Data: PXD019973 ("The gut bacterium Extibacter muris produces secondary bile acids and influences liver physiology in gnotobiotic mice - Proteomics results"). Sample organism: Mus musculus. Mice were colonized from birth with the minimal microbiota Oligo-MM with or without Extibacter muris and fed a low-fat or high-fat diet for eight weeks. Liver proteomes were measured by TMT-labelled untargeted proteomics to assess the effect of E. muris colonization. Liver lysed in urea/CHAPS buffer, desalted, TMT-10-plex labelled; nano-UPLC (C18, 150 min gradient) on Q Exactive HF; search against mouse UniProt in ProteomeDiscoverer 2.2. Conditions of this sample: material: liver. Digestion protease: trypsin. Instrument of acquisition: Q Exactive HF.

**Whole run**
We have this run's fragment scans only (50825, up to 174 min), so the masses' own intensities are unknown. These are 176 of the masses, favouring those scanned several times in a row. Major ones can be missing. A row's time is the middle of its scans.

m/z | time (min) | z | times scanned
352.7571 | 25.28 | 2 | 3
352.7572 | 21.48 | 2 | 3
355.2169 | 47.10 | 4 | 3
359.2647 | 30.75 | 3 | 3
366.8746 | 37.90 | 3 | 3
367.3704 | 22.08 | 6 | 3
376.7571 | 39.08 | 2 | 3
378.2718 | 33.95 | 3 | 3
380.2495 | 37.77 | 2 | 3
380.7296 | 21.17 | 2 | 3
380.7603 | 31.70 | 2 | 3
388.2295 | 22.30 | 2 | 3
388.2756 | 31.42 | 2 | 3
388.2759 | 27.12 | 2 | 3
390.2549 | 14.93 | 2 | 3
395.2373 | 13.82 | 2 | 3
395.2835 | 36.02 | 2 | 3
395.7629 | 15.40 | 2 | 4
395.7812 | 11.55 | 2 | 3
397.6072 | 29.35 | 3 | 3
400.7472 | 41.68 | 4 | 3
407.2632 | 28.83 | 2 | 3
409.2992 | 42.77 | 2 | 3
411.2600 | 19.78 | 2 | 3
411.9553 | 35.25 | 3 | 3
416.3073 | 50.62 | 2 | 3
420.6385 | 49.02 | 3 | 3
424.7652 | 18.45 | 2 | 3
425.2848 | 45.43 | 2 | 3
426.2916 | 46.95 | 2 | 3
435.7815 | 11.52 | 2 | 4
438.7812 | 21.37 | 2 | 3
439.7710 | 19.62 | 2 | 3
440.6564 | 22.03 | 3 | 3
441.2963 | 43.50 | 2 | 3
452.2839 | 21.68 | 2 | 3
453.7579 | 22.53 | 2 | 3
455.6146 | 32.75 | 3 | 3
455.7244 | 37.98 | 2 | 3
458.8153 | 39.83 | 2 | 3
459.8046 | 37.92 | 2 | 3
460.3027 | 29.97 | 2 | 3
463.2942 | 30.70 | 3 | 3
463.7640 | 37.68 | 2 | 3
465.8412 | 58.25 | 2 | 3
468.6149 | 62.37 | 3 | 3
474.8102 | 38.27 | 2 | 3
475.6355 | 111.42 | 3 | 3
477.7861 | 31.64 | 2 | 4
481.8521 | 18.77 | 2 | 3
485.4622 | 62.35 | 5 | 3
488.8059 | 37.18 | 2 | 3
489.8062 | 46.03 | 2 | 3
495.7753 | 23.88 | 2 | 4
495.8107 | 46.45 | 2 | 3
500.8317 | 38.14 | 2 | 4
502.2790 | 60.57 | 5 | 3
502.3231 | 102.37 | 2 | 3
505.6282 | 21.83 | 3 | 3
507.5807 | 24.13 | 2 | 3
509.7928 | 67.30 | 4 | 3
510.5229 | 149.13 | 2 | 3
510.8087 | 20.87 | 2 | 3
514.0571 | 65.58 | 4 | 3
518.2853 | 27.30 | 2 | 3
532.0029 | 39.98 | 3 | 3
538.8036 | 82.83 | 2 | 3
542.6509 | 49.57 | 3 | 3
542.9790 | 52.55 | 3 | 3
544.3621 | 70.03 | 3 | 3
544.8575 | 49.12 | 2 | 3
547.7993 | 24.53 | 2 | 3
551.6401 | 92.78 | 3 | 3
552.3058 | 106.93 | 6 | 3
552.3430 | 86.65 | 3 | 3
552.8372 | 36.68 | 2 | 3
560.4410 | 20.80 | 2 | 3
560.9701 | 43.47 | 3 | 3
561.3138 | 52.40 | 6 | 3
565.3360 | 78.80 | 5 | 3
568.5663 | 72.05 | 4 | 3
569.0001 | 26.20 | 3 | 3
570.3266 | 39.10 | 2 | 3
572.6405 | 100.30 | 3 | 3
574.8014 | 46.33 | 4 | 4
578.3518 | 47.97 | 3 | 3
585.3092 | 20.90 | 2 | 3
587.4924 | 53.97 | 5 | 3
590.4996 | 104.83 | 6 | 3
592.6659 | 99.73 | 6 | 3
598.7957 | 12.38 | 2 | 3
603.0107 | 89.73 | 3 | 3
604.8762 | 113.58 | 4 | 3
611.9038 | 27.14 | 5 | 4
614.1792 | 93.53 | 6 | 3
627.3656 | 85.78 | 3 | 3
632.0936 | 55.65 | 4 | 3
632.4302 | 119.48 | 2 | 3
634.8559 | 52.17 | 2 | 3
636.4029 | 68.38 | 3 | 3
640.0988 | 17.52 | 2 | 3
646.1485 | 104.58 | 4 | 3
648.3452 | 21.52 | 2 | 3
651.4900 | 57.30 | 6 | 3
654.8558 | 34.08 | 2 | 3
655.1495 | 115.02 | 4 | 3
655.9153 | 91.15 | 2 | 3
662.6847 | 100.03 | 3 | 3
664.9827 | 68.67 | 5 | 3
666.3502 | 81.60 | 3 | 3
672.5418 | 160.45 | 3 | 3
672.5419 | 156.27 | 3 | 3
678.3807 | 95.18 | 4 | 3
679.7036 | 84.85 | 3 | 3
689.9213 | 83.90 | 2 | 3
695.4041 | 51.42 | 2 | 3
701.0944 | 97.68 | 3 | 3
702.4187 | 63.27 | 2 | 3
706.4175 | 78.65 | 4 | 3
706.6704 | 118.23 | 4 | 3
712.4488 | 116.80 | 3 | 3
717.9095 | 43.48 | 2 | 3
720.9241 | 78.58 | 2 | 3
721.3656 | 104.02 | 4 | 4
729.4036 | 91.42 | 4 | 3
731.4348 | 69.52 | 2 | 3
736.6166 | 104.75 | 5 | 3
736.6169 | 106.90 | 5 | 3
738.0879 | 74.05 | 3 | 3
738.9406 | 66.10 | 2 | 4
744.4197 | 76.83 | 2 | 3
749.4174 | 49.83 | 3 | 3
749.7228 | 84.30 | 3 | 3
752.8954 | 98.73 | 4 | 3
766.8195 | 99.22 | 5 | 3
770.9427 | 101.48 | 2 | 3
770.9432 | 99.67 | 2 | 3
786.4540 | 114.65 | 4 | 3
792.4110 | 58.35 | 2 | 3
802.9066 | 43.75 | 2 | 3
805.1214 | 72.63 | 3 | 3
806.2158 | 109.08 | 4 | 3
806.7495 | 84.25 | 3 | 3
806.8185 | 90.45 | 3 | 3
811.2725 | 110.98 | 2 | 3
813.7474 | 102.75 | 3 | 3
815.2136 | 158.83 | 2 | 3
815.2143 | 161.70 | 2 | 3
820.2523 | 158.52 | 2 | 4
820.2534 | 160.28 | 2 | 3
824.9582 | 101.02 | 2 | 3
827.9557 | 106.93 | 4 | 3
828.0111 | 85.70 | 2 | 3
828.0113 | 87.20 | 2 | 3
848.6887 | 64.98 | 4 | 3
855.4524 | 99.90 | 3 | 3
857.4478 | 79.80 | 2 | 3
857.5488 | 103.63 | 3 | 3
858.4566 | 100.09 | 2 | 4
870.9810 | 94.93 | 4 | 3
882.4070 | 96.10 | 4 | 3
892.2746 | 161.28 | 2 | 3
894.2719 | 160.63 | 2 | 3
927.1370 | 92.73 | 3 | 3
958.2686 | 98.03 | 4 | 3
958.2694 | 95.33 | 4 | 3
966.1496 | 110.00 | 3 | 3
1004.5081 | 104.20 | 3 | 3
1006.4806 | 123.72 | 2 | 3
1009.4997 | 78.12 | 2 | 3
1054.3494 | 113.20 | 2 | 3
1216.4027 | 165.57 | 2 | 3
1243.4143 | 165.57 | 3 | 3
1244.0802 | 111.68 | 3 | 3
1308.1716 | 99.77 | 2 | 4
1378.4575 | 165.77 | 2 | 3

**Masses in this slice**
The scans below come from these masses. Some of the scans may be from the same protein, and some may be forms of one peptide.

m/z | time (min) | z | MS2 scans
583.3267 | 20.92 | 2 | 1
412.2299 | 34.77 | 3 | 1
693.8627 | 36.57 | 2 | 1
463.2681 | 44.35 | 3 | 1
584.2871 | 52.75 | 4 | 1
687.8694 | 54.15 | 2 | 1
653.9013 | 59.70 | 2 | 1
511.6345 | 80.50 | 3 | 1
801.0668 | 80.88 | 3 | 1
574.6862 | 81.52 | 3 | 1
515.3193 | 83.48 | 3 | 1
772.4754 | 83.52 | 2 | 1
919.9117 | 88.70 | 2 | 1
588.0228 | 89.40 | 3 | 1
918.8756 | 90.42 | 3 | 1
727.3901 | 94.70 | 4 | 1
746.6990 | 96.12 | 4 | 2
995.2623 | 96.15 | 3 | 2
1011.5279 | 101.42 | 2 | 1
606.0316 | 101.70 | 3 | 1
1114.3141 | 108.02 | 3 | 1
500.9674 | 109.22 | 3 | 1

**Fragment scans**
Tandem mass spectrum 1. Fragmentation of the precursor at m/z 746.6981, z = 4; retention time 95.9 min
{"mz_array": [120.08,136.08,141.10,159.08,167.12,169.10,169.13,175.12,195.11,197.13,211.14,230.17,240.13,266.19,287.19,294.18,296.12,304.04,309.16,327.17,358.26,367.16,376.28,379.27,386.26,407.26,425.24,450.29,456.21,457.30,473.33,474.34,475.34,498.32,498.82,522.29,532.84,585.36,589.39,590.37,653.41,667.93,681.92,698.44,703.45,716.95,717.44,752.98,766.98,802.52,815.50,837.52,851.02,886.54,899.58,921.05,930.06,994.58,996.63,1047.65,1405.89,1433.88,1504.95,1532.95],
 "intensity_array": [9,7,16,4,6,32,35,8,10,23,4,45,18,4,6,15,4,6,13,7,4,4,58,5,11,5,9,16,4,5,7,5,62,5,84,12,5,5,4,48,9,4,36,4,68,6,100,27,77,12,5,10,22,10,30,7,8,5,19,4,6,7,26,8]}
Putative peptide: (tmt)-GVAGALRPLLQGAVPAASEPPVLDVK(tmt)
Probability correct: 99%
From: Cytochrome b-c1 complex subunit Rieske, mitochondrial (Uqcrfs1, Q9CR68)
Peak identities: y1 376.28, y2 475.34, y3 590.37, y4 703.45, y5 802.52, y6 899.58, y6^2 450.29, y7 996.63, y7^2 498.82, b1 287.19, b2 386.26, b3 457.30, b5 585.36, b6 698.44, b9^2 532.84, b10^2 589.39, b11^2 653.41, b12^2 681.92, b13 1433.88, b13^2 717.44, b14 1532.95, b14^2 766.98, b15^2 815.50, b16^2 851.02, b17^2 886.54, b18^2 930.06, b19^2 994.58, b7-NH3 837.52, b9-NH3 1047.65, b18-H2O^2 921.05, a2 358.26, a13 1405.89, a14 1504.95, PA-CO internal 141.10, AS internal 159.08, PP-CO internal 167.12, PA internal 169.10, VP-CO internal 169.13, PP internal 195.11, VP internal 197.13, PL internal 211.14, PAA internal 240.13, PPV internal 294.18, PAAS internal 327.17, PPVL internal 407.26, PVLD internal 425.24, PAASE internal 456.21, PPVLD internal 522.29, intact tag 230.17

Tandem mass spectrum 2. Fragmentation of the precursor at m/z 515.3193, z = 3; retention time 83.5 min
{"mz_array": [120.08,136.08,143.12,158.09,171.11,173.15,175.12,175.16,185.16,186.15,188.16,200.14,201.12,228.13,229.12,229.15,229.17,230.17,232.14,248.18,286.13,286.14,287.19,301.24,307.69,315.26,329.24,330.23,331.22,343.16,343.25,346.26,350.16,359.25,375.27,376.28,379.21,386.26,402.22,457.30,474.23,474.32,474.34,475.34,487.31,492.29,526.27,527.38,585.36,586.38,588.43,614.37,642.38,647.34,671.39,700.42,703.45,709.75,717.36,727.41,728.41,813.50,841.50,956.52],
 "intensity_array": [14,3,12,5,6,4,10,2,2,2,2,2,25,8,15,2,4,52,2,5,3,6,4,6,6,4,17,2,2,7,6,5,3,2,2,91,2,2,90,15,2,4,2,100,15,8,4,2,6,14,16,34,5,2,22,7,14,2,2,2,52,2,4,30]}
Putative peptide: (tmt)-GDLVGGLDIVK(tmt)
Probability correct: 99%
From: Glutaredoxin-3 (Glrx3, Q9CQM9)
Peak identities: y1 376.28, y2 475.34, y3 588.43, y4 703.45, b1 287.19, b2 402.22, b4 614.37, b5 671.39, b6 728.41, b7 841.50, b8 956.52, y1-NH3 359.25, a3 487.31, a4 586.38, a6 700.42, a7 813.50, GL-CO internal 143.12, GL internal 171.11, DL-CO internal 201.12, GGL internal 228.13, DL internal 229.12, GLD internal 286.14, GGLD internal 343.16, intact tag 230.17

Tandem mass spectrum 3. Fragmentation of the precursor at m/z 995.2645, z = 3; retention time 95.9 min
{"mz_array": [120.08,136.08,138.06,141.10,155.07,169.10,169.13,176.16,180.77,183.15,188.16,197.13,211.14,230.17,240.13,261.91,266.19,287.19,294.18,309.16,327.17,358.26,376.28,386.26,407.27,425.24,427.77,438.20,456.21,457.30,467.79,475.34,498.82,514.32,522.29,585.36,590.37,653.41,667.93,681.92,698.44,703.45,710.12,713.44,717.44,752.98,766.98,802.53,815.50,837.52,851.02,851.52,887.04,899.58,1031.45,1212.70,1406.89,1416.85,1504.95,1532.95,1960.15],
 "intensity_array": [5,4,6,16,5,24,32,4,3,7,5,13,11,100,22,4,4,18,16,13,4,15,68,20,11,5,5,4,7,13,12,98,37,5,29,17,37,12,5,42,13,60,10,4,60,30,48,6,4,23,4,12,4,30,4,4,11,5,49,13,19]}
Same neutral mass as scan 1, at another charge and at about the same time. The peaks in common include that scan's b16^2, y1, y2, y3, y4, y5, y6 and y7^2.
Putative peptide: (tmt)-GVAGALRPLLQGAVPAASEPPVLDVK(tmt)
Probability correct: 99%
From: Cytochrome b-c1 complex subunit Rieske, mitochondrial (Uqcrfs1, Q9CR68)
Peak identities: y1 376.28, y2 475.34, y3 590.37, y4 703.45, y5 802.53, y6 899.58, y7^2 498.82, y9 1212.70, b1 287.19, b2 386.26, b3 457.30, b4 514.32, b5 585.36, b6 698.44, b7^2 427.77, b11^2 653.41, b12^2 681.92, b13^2 717.44, b14 1532.95, b14^2 766.98, b15^2 815.50, b16^2 851.02, b7-NH3 837.52, b8-NH3^2 467.79, b13-NH3 1416.85, a2 358.26, a14 1504.95, PA-CO internal 141.10, PA internal 169.10, VP-CO internal 169.13, PL-CO internal 183.15, VP internal 197.13, PL internal 211.14, PAA internal 240.13, PPV internal 294.18, PAAS internal 327.17, PPVL internal 407.27, PVLD internal 425.24, PAASE internal 456.21, PPVLD internal 522.29, intact tag 230.17

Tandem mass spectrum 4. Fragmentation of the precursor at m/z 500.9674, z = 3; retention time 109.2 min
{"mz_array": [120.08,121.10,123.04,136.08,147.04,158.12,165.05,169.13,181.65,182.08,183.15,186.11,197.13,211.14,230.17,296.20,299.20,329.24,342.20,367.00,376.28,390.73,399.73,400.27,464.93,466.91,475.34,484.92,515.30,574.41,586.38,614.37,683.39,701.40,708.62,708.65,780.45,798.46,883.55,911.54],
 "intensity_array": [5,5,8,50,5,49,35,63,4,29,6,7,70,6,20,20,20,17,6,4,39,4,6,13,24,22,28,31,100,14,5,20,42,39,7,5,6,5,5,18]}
Putative peptide: (tmt)-VADVSPIPVVLY
Probability correct: 99%
From: 4-hydroxy-2-oxoglutarate aldolase, mitochondrial (Hoga1, Q9DCU9)
Peak identities: y1 182.08, b1 329.24, b2 400.27, b3 515.30, b4 614.37, b5 701.40, b6 798.46, b7 911.54, b5-H2O 683.39, b6-H2O 780.45, a4 586.38, a7 883.55, PVV internal 296.20, imm. Y 136.08, intact tag 230.17

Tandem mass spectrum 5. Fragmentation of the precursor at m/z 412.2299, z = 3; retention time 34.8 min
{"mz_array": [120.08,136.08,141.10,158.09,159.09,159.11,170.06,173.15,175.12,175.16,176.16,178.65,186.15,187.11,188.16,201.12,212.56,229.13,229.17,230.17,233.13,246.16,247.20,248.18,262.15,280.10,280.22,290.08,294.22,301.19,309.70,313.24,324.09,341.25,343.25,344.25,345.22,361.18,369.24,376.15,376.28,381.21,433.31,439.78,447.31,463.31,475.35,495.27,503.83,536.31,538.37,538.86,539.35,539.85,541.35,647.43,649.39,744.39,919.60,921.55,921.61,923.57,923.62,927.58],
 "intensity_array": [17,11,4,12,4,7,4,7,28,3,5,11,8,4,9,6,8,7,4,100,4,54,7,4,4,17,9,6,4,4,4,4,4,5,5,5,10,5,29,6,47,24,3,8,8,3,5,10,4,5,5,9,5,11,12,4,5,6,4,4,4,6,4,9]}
Putative peptide: (tmt)-RPYDLDAR
Probability correct: 98%
From: Scaffold attachment factor B2 (Safb2, Q80YR5)
Peak identities: y1 175.12, y2 246.16, y3 361.18, b4^2 381.21, b6^2 495.27, y1-NH3 158.09, y2-NH3 229.13, b4-NH3 744.39, PYD internal 376.15, imm. Y 136.08, intact tag 230.17

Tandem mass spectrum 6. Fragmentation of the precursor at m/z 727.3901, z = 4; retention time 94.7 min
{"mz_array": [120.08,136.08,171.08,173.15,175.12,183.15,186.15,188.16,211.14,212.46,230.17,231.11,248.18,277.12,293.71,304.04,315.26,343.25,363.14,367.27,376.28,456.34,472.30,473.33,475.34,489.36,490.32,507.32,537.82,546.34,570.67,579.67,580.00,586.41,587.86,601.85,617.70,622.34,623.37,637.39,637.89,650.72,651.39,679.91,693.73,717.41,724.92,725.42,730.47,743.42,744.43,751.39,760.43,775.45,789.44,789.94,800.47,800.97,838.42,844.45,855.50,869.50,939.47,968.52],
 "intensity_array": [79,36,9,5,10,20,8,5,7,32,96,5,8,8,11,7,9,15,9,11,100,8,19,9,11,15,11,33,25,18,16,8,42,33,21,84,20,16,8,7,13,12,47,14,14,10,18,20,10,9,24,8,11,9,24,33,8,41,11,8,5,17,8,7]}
Putative peptide: (tmt)-IK(tmt)ENMQVFEFQLSSEDM(ox)K(tmt)
Probability correct: 50%
Next best: (tmt)-IK(tmt)ENM(ox)QVFEFQLSSEDMK(tmt), 40%
The doubt is over which residue is modified.
From: Aldo-keto reductase family 1 member C21 (Akr1c21, Q91WR5)
Peak identities under the best match: y1 376.28, b1 343.25, b4^2 472.30, b5^2 537.82, b6^2 601.85, b7^2 651.39, b8^2 724.92, b9^2 789.44, a1 315.26, imm. F 120.08, intact tag 230.17, b8^2 iso1 725.42, b9^2 iso1 789.94

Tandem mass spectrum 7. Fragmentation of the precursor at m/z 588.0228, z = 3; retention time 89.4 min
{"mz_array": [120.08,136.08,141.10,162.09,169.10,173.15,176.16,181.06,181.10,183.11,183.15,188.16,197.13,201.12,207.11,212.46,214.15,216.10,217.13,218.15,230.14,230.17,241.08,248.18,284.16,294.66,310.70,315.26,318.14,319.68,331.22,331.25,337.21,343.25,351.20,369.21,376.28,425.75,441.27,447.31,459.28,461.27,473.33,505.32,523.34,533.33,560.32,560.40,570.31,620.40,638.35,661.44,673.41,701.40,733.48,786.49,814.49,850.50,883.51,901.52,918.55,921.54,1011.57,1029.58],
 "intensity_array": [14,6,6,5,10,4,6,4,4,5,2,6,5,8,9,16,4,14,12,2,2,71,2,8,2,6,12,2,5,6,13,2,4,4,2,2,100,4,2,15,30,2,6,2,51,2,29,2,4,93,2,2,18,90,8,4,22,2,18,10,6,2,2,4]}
Putative peptide: (tmt)-TQEILSQLPFK(tmt)
Probability correct: 99%
From: Glutaredoxin-1 (Glrx, Q9QUH0)
Peak identities: y1 376.28, y2 523.34, y3 620.40, y3^2 310.70, y4 733.48, b1 331.22, b2 459.28, b4 701.40, b5 814.49, b6 901.52, b7 1029.58, b2-H2O 441.27, b3-H2O 570.31, b6-H2O 883.51, b7-H2O 1011.57, a3 560.32, a4 673.41, a5 786.49, LS-H2O internal 183.11, LS internal 201.12, SQ internal 216.10, imm. F 120.08, intact tag 230.17

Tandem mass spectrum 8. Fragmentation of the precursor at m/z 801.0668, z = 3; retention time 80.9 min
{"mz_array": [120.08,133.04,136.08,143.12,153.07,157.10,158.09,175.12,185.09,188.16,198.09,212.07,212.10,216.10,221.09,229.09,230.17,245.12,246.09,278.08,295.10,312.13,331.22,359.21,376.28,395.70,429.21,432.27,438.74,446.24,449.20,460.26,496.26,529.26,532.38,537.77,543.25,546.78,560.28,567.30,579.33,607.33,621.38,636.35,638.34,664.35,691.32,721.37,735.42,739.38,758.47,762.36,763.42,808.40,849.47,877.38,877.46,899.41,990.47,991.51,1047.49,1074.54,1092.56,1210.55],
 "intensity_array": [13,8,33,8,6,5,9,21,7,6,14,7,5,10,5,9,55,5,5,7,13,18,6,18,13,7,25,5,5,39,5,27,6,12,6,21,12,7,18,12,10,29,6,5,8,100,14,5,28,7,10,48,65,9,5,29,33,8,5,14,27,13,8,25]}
Putative peptide: (tmt)-ETFGVNNTVYGIDAMNPSSR
Probability correct: 90%
From: Eukaryotic translation initiation factor 3 subunit J-A (Eif3j1, Q3UGC7) (or a close relative)
Peak identities: y1 175.12, y4 446.24, y5 560.28, y6 691.32, y7 762.36, y8 877.38, y9 990.47, y10 1047.49, y11 1210.55, b1 359.21, b2 460.26, b3 607.33, b4 664.35, b5 763.42, b6 877.46, b7 991.51, b8 1092.56, y1-NH3 158.09, y2-NH3 245.12, y4-NH3 429.21, y5-NH3 543.25, b8-H2O 1074.54, a1 331.22, a2 432.27, a3 579.33, a4 636.35, a5 735.42, a6 849.47, GV internal 157.10, PS internal 185.09, NT-H2O internal 198.09, NP internal 212.10, NT internal 216.10, YG internal 221.09, NN internal 229.09, MN internal 246.09, YGID internal 449.20, imm. F 120.08, imm. Y 136.08, intact tag 230.17

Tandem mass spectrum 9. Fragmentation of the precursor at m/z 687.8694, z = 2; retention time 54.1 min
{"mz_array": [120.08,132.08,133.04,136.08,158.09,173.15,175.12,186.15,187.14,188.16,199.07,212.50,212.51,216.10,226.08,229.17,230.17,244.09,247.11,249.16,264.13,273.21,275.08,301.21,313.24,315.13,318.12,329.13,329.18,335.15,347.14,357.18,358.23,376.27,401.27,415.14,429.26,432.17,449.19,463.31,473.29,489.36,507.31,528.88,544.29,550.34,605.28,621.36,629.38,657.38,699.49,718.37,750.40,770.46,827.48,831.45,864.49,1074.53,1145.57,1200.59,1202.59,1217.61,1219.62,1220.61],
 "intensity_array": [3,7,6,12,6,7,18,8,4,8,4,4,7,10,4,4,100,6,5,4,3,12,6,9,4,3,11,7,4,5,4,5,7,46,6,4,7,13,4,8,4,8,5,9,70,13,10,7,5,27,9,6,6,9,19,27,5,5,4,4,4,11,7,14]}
Putative peptide: (tmt)-AGADIIGVNC(cam)R
Probability correct: 99%
From: S-methylmethionine--homocysteine S-methyltransferase BHMT2 (Bhmt2, Q91WS4)
Peak identities: y1 175.12, y2 335.15, y3 449.19, y5 605.28, y6 718.37, y7 831.45, y10 1074.53, b1 301.21, b2 358.23, b3 429.26, b4 544.29, b5 657.38, b6 770.46, b7 827.48, y1-NH3 158.09, y2-NH3 318.12, y3-NH3 432.17, a1 273.21, a3 401.27, a5 629.38, GAD internal 244.09, GADI internal 357.18, imm. C(cam) 133.04, intact tag 230.17

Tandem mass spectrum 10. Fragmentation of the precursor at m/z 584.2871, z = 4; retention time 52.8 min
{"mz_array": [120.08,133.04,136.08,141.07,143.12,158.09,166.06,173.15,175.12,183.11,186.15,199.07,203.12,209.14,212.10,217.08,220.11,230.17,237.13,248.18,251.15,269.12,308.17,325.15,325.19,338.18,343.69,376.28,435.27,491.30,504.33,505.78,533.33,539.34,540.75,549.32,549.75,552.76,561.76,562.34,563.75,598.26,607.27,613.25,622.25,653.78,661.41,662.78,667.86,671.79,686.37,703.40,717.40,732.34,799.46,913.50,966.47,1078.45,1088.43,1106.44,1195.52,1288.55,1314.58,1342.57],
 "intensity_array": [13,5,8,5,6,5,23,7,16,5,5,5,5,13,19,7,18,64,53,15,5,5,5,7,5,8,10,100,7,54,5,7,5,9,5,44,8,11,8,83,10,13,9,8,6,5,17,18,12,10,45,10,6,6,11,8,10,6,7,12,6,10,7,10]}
Putative peptide: VHTVRDEEC(cam)SELSMVADK(tmt)
Probability correct: 99%
From: Major urinary protein 17 (Mup17, B5X0G2)
Peak identities: y1 376.28, y2 491.30, y3 562.34, y4 661.41, b2 237.13, b3 338.18, b8 966.47, b9^2 563.75, b10^2 607.27, b11 1342.57, b11^2 671.79, b10-H2O 1195.52, b10-H2O^2 598.26, b11-H2O^2 662.78, a2 209.14, a11 1314.58, SE-H2O internal 199.07, SE internal 217.08, imm. C(cam) 133.04, intact tag 230.17

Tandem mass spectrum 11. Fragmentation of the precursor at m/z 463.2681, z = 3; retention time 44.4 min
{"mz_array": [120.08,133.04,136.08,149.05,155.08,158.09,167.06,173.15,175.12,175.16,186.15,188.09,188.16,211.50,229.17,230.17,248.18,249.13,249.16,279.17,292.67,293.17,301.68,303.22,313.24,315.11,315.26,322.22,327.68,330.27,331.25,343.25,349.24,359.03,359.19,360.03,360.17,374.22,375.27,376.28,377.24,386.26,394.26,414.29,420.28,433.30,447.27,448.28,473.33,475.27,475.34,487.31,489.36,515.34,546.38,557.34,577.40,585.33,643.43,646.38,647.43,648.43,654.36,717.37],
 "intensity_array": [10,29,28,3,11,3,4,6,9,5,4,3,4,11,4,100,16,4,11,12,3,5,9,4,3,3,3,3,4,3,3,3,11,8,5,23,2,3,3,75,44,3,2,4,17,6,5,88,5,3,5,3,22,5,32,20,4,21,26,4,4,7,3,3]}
Putative peptide: (tmt)-FAHC(cam)PGIK(tmt)
Probability correct: 99%
From: 2-oxoisovalerate dehydrogenase subunit beta, mitochondrial (Bckdhb, Q6P3A8)
Peak identities: y1 376.28, y2 489.36, y3 546.38, y4 643.43, y4^2 322.22, b1 377.24, b2 448.28, b3 585.33, b3^2 293.17, a1 349.24, a2 420.28, a3 557.34, PG internal 155.08, C(cam)PG internal 315.11, imm. F 120.08, imm. C(cam) 133.04, intact tag 230.17

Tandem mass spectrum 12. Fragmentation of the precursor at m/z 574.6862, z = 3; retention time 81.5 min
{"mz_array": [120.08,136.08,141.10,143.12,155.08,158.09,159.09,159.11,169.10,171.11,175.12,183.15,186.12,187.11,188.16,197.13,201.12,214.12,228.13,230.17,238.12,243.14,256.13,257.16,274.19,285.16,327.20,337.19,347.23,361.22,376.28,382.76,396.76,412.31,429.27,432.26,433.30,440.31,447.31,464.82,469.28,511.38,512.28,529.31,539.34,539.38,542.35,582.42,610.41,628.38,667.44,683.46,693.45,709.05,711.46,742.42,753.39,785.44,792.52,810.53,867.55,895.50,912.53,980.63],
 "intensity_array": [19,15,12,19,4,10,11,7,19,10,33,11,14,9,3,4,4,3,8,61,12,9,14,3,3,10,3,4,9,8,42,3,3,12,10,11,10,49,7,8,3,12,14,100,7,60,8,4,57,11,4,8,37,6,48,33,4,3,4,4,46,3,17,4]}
Putative peptide: (tmt)-PLVATVGLNVPASVR
Probability correct: 99%
From: Cytochrome b-c1 complex subunit Rieske, mitochondrial (Uqcrfs1, Q9CR68)
Peak identities: y1 175.12, y2 274.19, y3 361.22, y4 432.26, y5 529.31, y6 628.38, y7 742.42, y9 912.53, b2 440.31, b3 539.38, b4 610.41, b5 711.46, b6 810.53, b7 867.55, b8 980.63, y1-NH3 158.09, y2-NH3 257.16, y5-NH3 512.28, y9-NH3 895.50, b5-H2O 693.45, b6-H2O 792.52, a2 412.31, a3 511.38, a4 582.42, a5 683.46, PA-CO internal 141.10, VA-CO internal 143.12, SV-CO internal 159.11, PA internal 169.10, VA internal 171.11, NV-CO internal 186.12, SV internal 187.11, VP internal 197.13, TV internal 201.12, NV internal 214.12, LN internal 228.13, PAS-H2O internal 238.12, PAS internal 256.13, GLN internal 285.16, LNV internal 327.20, intact tag 230.17

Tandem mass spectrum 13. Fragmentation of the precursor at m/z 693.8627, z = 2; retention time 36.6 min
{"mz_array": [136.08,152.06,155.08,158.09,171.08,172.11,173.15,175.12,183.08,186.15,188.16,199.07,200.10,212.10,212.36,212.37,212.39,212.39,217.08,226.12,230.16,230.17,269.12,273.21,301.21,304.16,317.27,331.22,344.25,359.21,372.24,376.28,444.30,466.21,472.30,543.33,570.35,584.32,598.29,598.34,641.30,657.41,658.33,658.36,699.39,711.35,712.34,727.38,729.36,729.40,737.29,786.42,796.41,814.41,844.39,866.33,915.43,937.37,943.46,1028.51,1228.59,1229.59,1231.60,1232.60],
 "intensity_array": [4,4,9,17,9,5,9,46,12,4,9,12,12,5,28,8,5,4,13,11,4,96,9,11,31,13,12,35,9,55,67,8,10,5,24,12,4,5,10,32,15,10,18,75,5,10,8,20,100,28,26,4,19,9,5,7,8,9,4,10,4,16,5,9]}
Putative peptide: (tmt)-ELADAPGGGGGTR
Probability correct: 99%
From: Scaffold attachment factor B2 (Safb2, Q80YR5)
Peak identities: y1 175.12, y8 658.33, y9 729.36, y10 844.39, y11 915.43, y12 1028.51, b1 359.21, b2 472.30, b3 543.33, b4 658.36, b5 729.40, y1-NH3 158.09, y8-NH3 641.30, y9-H2O 711.35, y9-NH3 712.34, a1 331.22, a2 444.30, PG internal 155.08, PGG internal 212.10, APG internal 226.12, PGGG internal 269.12, intact tag 230.17
Apparently also in the isolation window: (tmt)-AAPEESEAQAEGC(cam)SEER [z=3] - y2 304.16, b2 372.24, b4 598.34, b5 727.38, y6 737.29, b6 814.41, y7 866.33, y8 937.37, b7 943.46

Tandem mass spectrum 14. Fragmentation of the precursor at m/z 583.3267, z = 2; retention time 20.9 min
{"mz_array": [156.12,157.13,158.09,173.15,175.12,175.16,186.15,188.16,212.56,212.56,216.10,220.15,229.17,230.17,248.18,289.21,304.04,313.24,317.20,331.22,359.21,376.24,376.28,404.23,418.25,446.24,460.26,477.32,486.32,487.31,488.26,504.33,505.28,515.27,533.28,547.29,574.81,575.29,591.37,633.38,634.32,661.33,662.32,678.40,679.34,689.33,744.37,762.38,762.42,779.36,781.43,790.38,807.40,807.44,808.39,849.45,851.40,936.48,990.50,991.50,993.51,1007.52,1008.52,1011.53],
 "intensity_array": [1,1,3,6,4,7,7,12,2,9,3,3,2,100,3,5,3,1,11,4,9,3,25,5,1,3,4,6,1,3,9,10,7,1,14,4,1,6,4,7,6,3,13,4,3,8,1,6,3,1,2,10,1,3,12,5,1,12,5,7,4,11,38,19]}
Putative peptide: (tmt)-SEQ(deam)SGAK(tmt)
Probability correct: 95%
From: Heat shock protein beta-1 (Hspb1, P14602)
Peak identities: y1 376.28, y3 504.33, y4 591.37, y6 849.45, b1 317.20, b2 446.24, b3 575.29, b4 662.32, b6 790.38, y3-H2O 486.32, y3-NH3 487.31, a1 289.21, a2 418.25, a3 547.29, a4 634.32, a6 762.38, parent-NH3^2 574.81, SGA internal 216.10, intact tag 230.17

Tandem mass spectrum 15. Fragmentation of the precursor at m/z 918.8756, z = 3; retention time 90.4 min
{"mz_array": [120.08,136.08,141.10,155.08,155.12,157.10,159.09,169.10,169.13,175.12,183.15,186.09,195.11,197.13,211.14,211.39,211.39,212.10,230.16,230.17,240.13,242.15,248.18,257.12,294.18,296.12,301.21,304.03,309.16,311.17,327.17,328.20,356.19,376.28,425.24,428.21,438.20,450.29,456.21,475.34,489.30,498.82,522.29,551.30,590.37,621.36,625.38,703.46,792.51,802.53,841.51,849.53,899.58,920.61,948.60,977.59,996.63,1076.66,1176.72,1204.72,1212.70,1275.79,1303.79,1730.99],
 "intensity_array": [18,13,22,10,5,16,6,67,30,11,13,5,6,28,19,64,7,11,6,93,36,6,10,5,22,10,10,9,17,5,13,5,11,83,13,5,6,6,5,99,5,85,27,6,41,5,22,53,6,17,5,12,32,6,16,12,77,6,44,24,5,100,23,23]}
Compared with scan 1, this peptide measures about 229.16 Da lighter. Shared peaks include that scan's y2, y3, y4, y5, y6, y6^2, y7 and y7^2. Moved by the same mass: that scan's b2 to 157.10, b5 to 356.19, b13 to 1204.72, b14 to 1303.79.
Putative peptide: GVAGALRPLLQGAVPAASEPPVLDVK(tmt)
Probability correct: 99%
From: Cytochrome b-c1 complex subunit Rieske, mitochondrial (Uqcrfs1, Q9CR68)
Peak identities: y1 376.28, y2 475.34, y3 590.37, y4 703.46, y5 802.53, y6 899.58, y6^2 450.29, y7 996.63, y7^2 498.82, y9 1212.70, b2 157.10, b5 356.19, b7 625.38, b10 948.60, b11 1076.66, b13 1204.72, b14 1303.79, a5 328.20, a10 920.61, a13 1176.72, a14 1275.79, PA-CO internal 141.10, PA internal 169.10, VP-CO internal 169.13, PL-CO internal 183.15, QG internal 186.09, PP internal 195.11, VP internal 197.13, PL internal 211.14, PAA internal 240.13, LQ internal 242.15, QGA internal 257.12, PPV internal 294.18, PAAS internal 327.17, PVLD internal 425.24, PAASE internal 456.21, PPVLD internal 522.29, PPVLDV internal 621.36, intact tag 230.17

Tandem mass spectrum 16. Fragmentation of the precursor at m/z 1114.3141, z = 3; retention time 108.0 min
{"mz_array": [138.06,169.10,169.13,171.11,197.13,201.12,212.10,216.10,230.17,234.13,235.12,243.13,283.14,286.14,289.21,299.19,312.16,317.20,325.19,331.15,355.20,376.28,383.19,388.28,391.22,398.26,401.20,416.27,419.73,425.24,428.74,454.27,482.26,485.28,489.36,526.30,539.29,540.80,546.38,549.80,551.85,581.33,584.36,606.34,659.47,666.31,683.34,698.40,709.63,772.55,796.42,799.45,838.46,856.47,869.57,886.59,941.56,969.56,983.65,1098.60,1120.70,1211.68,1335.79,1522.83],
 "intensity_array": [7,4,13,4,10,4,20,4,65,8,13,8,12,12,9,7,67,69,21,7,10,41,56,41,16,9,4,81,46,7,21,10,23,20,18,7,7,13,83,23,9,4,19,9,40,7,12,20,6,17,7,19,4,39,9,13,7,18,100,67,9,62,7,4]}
Putative peptide: (tmt)-SVPANTGLELPVDAVVTLSQHPNIIGLK(tmt)
Probability correct: 99%
From: 4-hydroxy-2-oxoglutarate aldolase, mitochondrial (Hoga1, Q9DCU9)
Peak identities: y1 376.28, y2 489.36, y3 546.38, y4 659.47, y5 772.55, y6 886.59, y7 983.65, y8 1120.70, y10 1335.79, b1 317.20, b2 416.27, b4 584.36, b5 698.40, b6 799.45, b7 856.47, b8 969.56, b9 1098.60, b10 1211.68, b13 1522.83, y6-NH3 869.57, b2-H2O 398.26, b7-H2O 838.46, a1 289.21, a2 388.28, a8 941.56, PA internal 169.10, VP-CO internal 169.13, GL internal 171.11, VP internal 197.13, VT internal 201.12, PN internal 212.10, NT internal 216.10, HP internal 235.12, LE internal 243.13, PAN internal 283.14, VDA internal 286.14, PVD internal 312.16, PNI internal 325.19, PVDA internal 383.19, TGLE internal 401.20, LPVD internal 425.24, PVDAV internal 482.26, PVDAVV internal 581.33, intact tag 230.17

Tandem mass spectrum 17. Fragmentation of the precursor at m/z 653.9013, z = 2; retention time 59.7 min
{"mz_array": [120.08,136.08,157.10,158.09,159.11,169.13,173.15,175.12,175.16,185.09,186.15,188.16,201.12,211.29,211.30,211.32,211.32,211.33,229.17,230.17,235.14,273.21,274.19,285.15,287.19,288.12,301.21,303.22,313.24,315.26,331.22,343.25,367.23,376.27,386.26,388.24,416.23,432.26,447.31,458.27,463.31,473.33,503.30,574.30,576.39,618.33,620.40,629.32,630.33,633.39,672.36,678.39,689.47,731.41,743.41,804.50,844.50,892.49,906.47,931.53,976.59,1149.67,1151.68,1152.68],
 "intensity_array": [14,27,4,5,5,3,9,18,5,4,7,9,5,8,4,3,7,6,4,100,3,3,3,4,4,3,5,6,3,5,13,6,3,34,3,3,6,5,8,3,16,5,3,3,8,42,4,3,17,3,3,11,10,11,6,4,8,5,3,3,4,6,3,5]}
Putative peptide: (tmt)-TTADILSK(tmt)
Probability correct: 99%
From: Kynurenine/alpha-aminoadipate aminotransferase, mitochondrial (Aadat, Q9WVM8)
Peak identities: y1 376.27, y2 463.31, y3 576.39, y4 689.47, y5 804.50, y7 976.59, b1 331.22, b2 432.26, b3 503.30, b4 618.33, b5 731.41, b6 844.50, b7 931.53, a1 303.22, TAD internal 288.12, intact tag 230.17
Apparently also in the isolation window: (tmt)-ADVDLYQVR [z=2] - y1 175.12, y2 274.19, b2 416.23, b4 630.33, y5 678.39, b5 743.41, y7 892.49, b6 906.47

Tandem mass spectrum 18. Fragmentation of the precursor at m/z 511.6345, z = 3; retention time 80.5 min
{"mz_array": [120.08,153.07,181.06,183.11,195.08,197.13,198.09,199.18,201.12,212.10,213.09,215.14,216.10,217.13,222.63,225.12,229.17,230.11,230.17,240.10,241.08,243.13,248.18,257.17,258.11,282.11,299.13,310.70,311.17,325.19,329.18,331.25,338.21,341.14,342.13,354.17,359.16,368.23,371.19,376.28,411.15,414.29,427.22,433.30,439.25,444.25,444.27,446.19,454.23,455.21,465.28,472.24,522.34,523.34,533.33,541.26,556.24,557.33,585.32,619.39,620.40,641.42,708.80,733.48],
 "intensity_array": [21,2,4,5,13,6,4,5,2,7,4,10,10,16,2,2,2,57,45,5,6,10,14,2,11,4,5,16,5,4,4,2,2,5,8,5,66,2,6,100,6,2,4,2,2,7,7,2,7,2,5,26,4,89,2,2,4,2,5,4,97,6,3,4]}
Against scan 7, this peptide measures about 229.16 Da lighter. Shared peaks include scan 7's y1, y2, y3, y3^2 and y4. Moved by the same mass: that scan's b2 to 230.11, b4 to 472.24, b5 to 585.32.
Putative peptide: TQEILSQLPFK(tmt)
Probability correct: 99%
From: Glutaredoxin-1 (Glrx, Q9QUH0)
Peak identities: y1 376.28, y2 523.34, y3 620.40, y3^2 310.70, y4 733.48, b2 230.11, b3 359.16, b4 472.24, b5 585.32, b2-H2O 212.10, b2-NH3 213.09, b3-H2O 341.14, b3-NH3 342.13, b4-H2O 454.23, b4-NH3 455.21, a4 444.25, a5 557.33, LS-H2O internal 183.11, SQ-H2O internal 198.09, LS internal 201.12, EI-CO internal 215.14, SQ internal 216.10, EI-H2O internal 225.12, QE-H2O internal 240.10, EI internal 243.13, QE internal 258.11, LSQ-H2O internal 311.17, LSQ internal 329.18, QEI internal 371.19, imm. F 120.08, intact tag 230.17

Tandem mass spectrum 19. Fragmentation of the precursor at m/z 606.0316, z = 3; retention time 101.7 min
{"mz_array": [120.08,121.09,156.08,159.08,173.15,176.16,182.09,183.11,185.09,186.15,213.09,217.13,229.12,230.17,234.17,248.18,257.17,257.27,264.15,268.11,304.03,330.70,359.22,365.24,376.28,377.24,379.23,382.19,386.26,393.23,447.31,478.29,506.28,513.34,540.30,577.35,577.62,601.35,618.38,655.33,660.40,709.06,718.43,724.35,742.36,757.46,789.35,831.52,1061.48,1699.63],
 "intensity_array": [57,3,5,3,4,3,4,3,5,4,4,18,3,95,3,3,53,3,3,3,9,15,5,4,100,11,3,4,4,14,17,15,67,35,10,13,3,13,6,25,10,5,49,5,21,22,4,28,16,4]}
Putative peptide: (tmt)-FEVILIDPFHK(tmt)
Probability correct: 99%
From: Large ribosomal subunit protein eL15 (Rpl15, Q9CZM2)
Peak identities: y1 376.28, y2 513.34, y2^2 257.17, y3 660.40, y3^2 330.70, y4 757.46, y4^2 379.23, b1 377.24, b2 506.28, b4 718.43, b5 831.52, a2 478.29, a3 577.35, DP-CO internal 185.09, DP internal 213.09, EV internal 229.12, PFH internal 382.19, imm. F 120.08, intact tag 230.17

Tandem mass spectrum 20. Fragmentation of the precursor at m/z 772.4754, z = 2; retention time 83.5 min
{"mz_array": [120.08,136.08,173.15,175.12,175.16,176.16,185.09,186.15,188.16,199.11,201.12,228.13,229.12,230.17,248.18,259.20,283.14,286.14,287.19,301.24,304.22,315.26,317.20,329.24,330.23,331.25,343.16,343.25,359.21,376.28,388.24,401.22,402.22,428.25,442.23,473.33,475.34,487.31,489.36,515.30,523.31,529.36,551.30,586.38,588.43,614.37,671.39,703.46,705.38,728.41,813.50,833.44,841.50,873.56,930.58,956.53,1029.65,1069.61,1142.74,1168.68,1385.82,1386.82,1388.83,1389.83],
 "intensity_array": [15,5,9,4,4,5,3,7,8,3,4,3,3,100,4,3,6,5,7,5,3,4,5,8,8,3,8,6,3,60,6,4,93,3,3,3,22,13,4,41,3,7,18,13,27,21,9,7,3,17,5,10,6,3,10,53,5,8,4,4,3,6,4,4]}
The same neutral mass as scan 2, in a different charge state and at about the same time. Recurring here: scan 2's b5, b6, b7, b8, y1, y2, y3 and y4.
Putative peptide: (tmt)-GDLVGGLDIVK(tmt)
Probability correct: 99%
From: Glutaredoxin-3 (Glrx3, Q9CQM9)
Peak identities: y1 376.28, y2 475.34, y3 588.43, y4 703.46, y6 873.56, y7 930.58, y8 1029.65, y9 1142.74, b1 287.19, b2 402.22, b3 515.30, b4 614.37, b5 671.39, b6 728.41, b7 841.50, b8 956.53, b9 1069.61, b10 1168.68, a1 259.20, a3 487.31, a4 586.38, a7 813.50, DL-CO internal 201.12, GGL internal 228.13, DL internal 229.12, GLD internal 286.14, GGLD internal 343.16, intact tag 230.17

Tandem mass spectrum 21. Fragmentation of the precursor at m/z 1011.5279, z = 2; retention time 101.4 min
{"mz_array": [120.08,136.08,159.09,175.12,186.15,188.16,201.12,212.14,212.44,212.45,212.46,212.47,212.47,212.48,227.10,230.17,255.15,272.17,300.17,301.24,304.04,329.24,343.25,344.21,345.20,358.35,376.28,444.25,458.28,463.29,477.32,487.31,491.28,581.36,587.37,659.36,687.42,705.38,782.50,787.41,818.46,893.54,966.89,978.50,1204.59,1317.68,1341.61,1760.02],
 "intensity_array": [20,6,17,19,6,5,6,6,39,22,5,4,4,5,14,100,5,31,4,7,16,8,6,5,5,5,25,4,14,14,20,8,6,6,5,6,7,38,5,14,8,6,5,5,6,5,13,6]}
Putative peptide: (tmt)-GGFVDLPEYPFGLEPR
Probability correct: 90%
From: S-methylmethionine--homocysteine S-methyltransferase BHMT2 (Bhmt2, Q91WS4)
Peak identities: y1 175.12, y2 272.17, y8 978.50, y10 1204.59, y11 1317.68, b2 344.21, b3 491.28, b5 705.38, b6 818.46, y2-NH3 255.15, a3 463.29, imm. F 120.08, imm. Y 136.08, intact tag 230.17

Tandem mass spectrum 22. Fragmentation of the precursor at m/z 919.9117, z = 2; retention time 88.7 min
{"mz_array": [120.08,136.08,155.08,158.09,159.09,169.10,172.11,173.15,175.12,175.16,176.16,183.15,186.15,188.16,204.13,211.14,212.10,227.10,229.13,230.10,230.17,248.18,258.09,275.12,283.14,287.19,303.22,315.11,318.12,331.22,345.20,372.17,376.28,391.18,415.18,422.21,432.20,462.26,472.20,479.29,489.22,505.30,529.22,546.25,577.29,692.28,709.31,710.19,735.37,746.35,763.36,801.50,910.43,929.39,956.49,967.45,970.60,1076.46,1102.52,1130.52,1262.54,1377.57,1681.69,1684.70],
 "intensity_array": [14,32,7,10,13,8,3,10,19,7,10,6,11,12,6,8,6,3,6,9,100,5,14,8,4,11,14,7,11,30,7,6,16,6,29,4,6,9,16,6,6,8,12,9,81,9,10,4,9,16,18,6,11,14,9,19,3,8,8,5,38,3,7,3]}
Putative peptide: (tmt)-TMDWFGYYGGPC(cam)R
Probability correct: 99%
From: 4-hydroxy-2-oxoglutarate aldolase, mitochondrial (Hoga1, Q9DCU9)
Peak identities: y1 175.12, y3 432.20, y4 489.22, y5 546.25, y6 709.31, y8 929.39, y9 1076.46, y10 1262.54, y11 1377.57, b1 331.22, b2 462.26, b3 577.29, b4 763.36, b5 910.43, b6 967.45, b7 1130.52, y1-NH3 158.09, y2-NH3 318.12, y3-NH3 415.18, y4-NH3 472.20, y5-NH3 529.22, y6-NH3 692.28, a1 303.22, a4 735.37, a7 1102.52, GP internal 155.08, GGP internal 212.10, PC(cam)-CO internal 230.10, PC(cam) internal 258.09, GPC(cam) internal 315.11, WFG internal 391.18, imm. F 120.08, imm. Y 136.08, imm. W 159.09, intact tag 230.17

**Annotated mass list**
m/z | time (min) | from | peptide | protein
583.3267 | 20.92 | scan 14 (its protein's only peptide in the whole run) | (tmt)-SEQ(deam)SGAK(tmt) | Hspb1 (rests on one peptide)
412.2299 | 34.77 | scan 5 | (tmt)-RPYDLDAR | Safb2
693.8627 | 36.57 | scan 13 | (tmt)-ELADAPGGGGGTR | Safb2
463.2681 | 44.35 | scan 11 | (tmt)-FAHC(cam)PGIK(tmt) | Bckdhb
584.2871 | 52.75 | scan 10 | VHTVRDEEC(cam)SELSMVADK(tmt) | Mup17
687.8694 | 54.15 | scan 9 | (tmt)-AGADIIGVNC(cam)R | Bhmt2
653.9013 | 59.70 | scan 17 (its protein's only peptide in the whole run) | (tmt)-TTADILSK(tmt) | Aadat (rests on one peptide)
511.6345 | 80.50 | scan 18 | TQEILSQLPFK(tmt) | Glrx
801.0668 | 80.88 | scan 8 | (tmt)-ETFGVNNTVYGIDAMNPSSR | Eif3j1 (or a close relative)
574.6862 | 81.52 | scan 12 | (tmt)-PLVATVGLNVPASVR | Uqcrfs1
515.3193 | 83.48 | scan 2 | (tmt)-GDLVGGLDIVK(tmt) | Glrx3
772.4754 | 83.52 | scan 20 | (tmt)-GDLVGGLDIVK(tmt) | Glrx3
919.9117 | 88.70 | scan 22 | (tmt)-TMDWFGYYGGPC(cam)R | Hoga1
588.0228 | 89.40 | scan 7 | (tmt)-TQEILSQLPFK(tmt) | Glrx
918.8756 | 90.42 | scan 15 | GVAGALRPLLQGAVPAASEPPVLDVK(tmt) | Uqcrfs1
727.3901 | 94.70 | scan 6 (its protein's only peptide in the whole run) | (tmt)-IK(tmt)ENMQVFEFQLSSEDM(ox)K(tmt) (site uncertain) | Akr1c21 (rests on one peptide)
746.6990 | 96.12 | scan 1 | (tmt)-GVAGALRPLLQGAVPAASEPPVLDVK(tmt) | Uqcrfs1
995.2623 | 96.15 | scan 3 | (tmt)-GVAGALRPLLQGAVPAASEPPVLDVK(tmt) | Uqcrfs1
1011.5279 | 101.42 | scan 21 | (tmt)-GGFVDLPEYPFGLEPR | Bhmt2
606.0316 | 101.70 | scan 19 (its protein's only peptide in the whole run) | (tmt)-FEVILIDPFHK(tmt) | Rpl15 (rests on one peptide)
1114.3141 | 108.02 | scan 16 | (tmt)-SVPANTGLELPVDAVVTLSQHPNIIGLK(tmt) | Hoga1
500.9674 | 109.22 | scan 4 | (tmt)-VADVSPIPVVLY | Hoga1

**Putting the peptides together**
- Scans 1, 3, 12 and 15: 2 peptides of Cytochrome b-c1 complex subunit Rieske, mitochondrial (Uqcrfs1, Q9CR68). These scans cover residues 21-46 and 63-77 of its 274 residues.
- Scans 4, 16 and 22: 3 peptides of 4-hydroxy-2-oxoglutarate aldolase, mitochondrial (Hoga1, Q9DCU9). These scans cover residues 151-190 and 285-297 of its 321 residues.
- Scans 5 and 13: 2 peptides of Scaffold attachment factor B2 (Safb2, Q80YR5). These scans cover residues 312-324 and 772-779 of its 991 residues.
- Scans 9 and 21: 2 peptides of S-methylmethionine--homocysteine S-methyltransferase BHMT2 (Bhmt2, Q91WS4). These scans cover residues 199-209 and 250-265 of its 363 residues.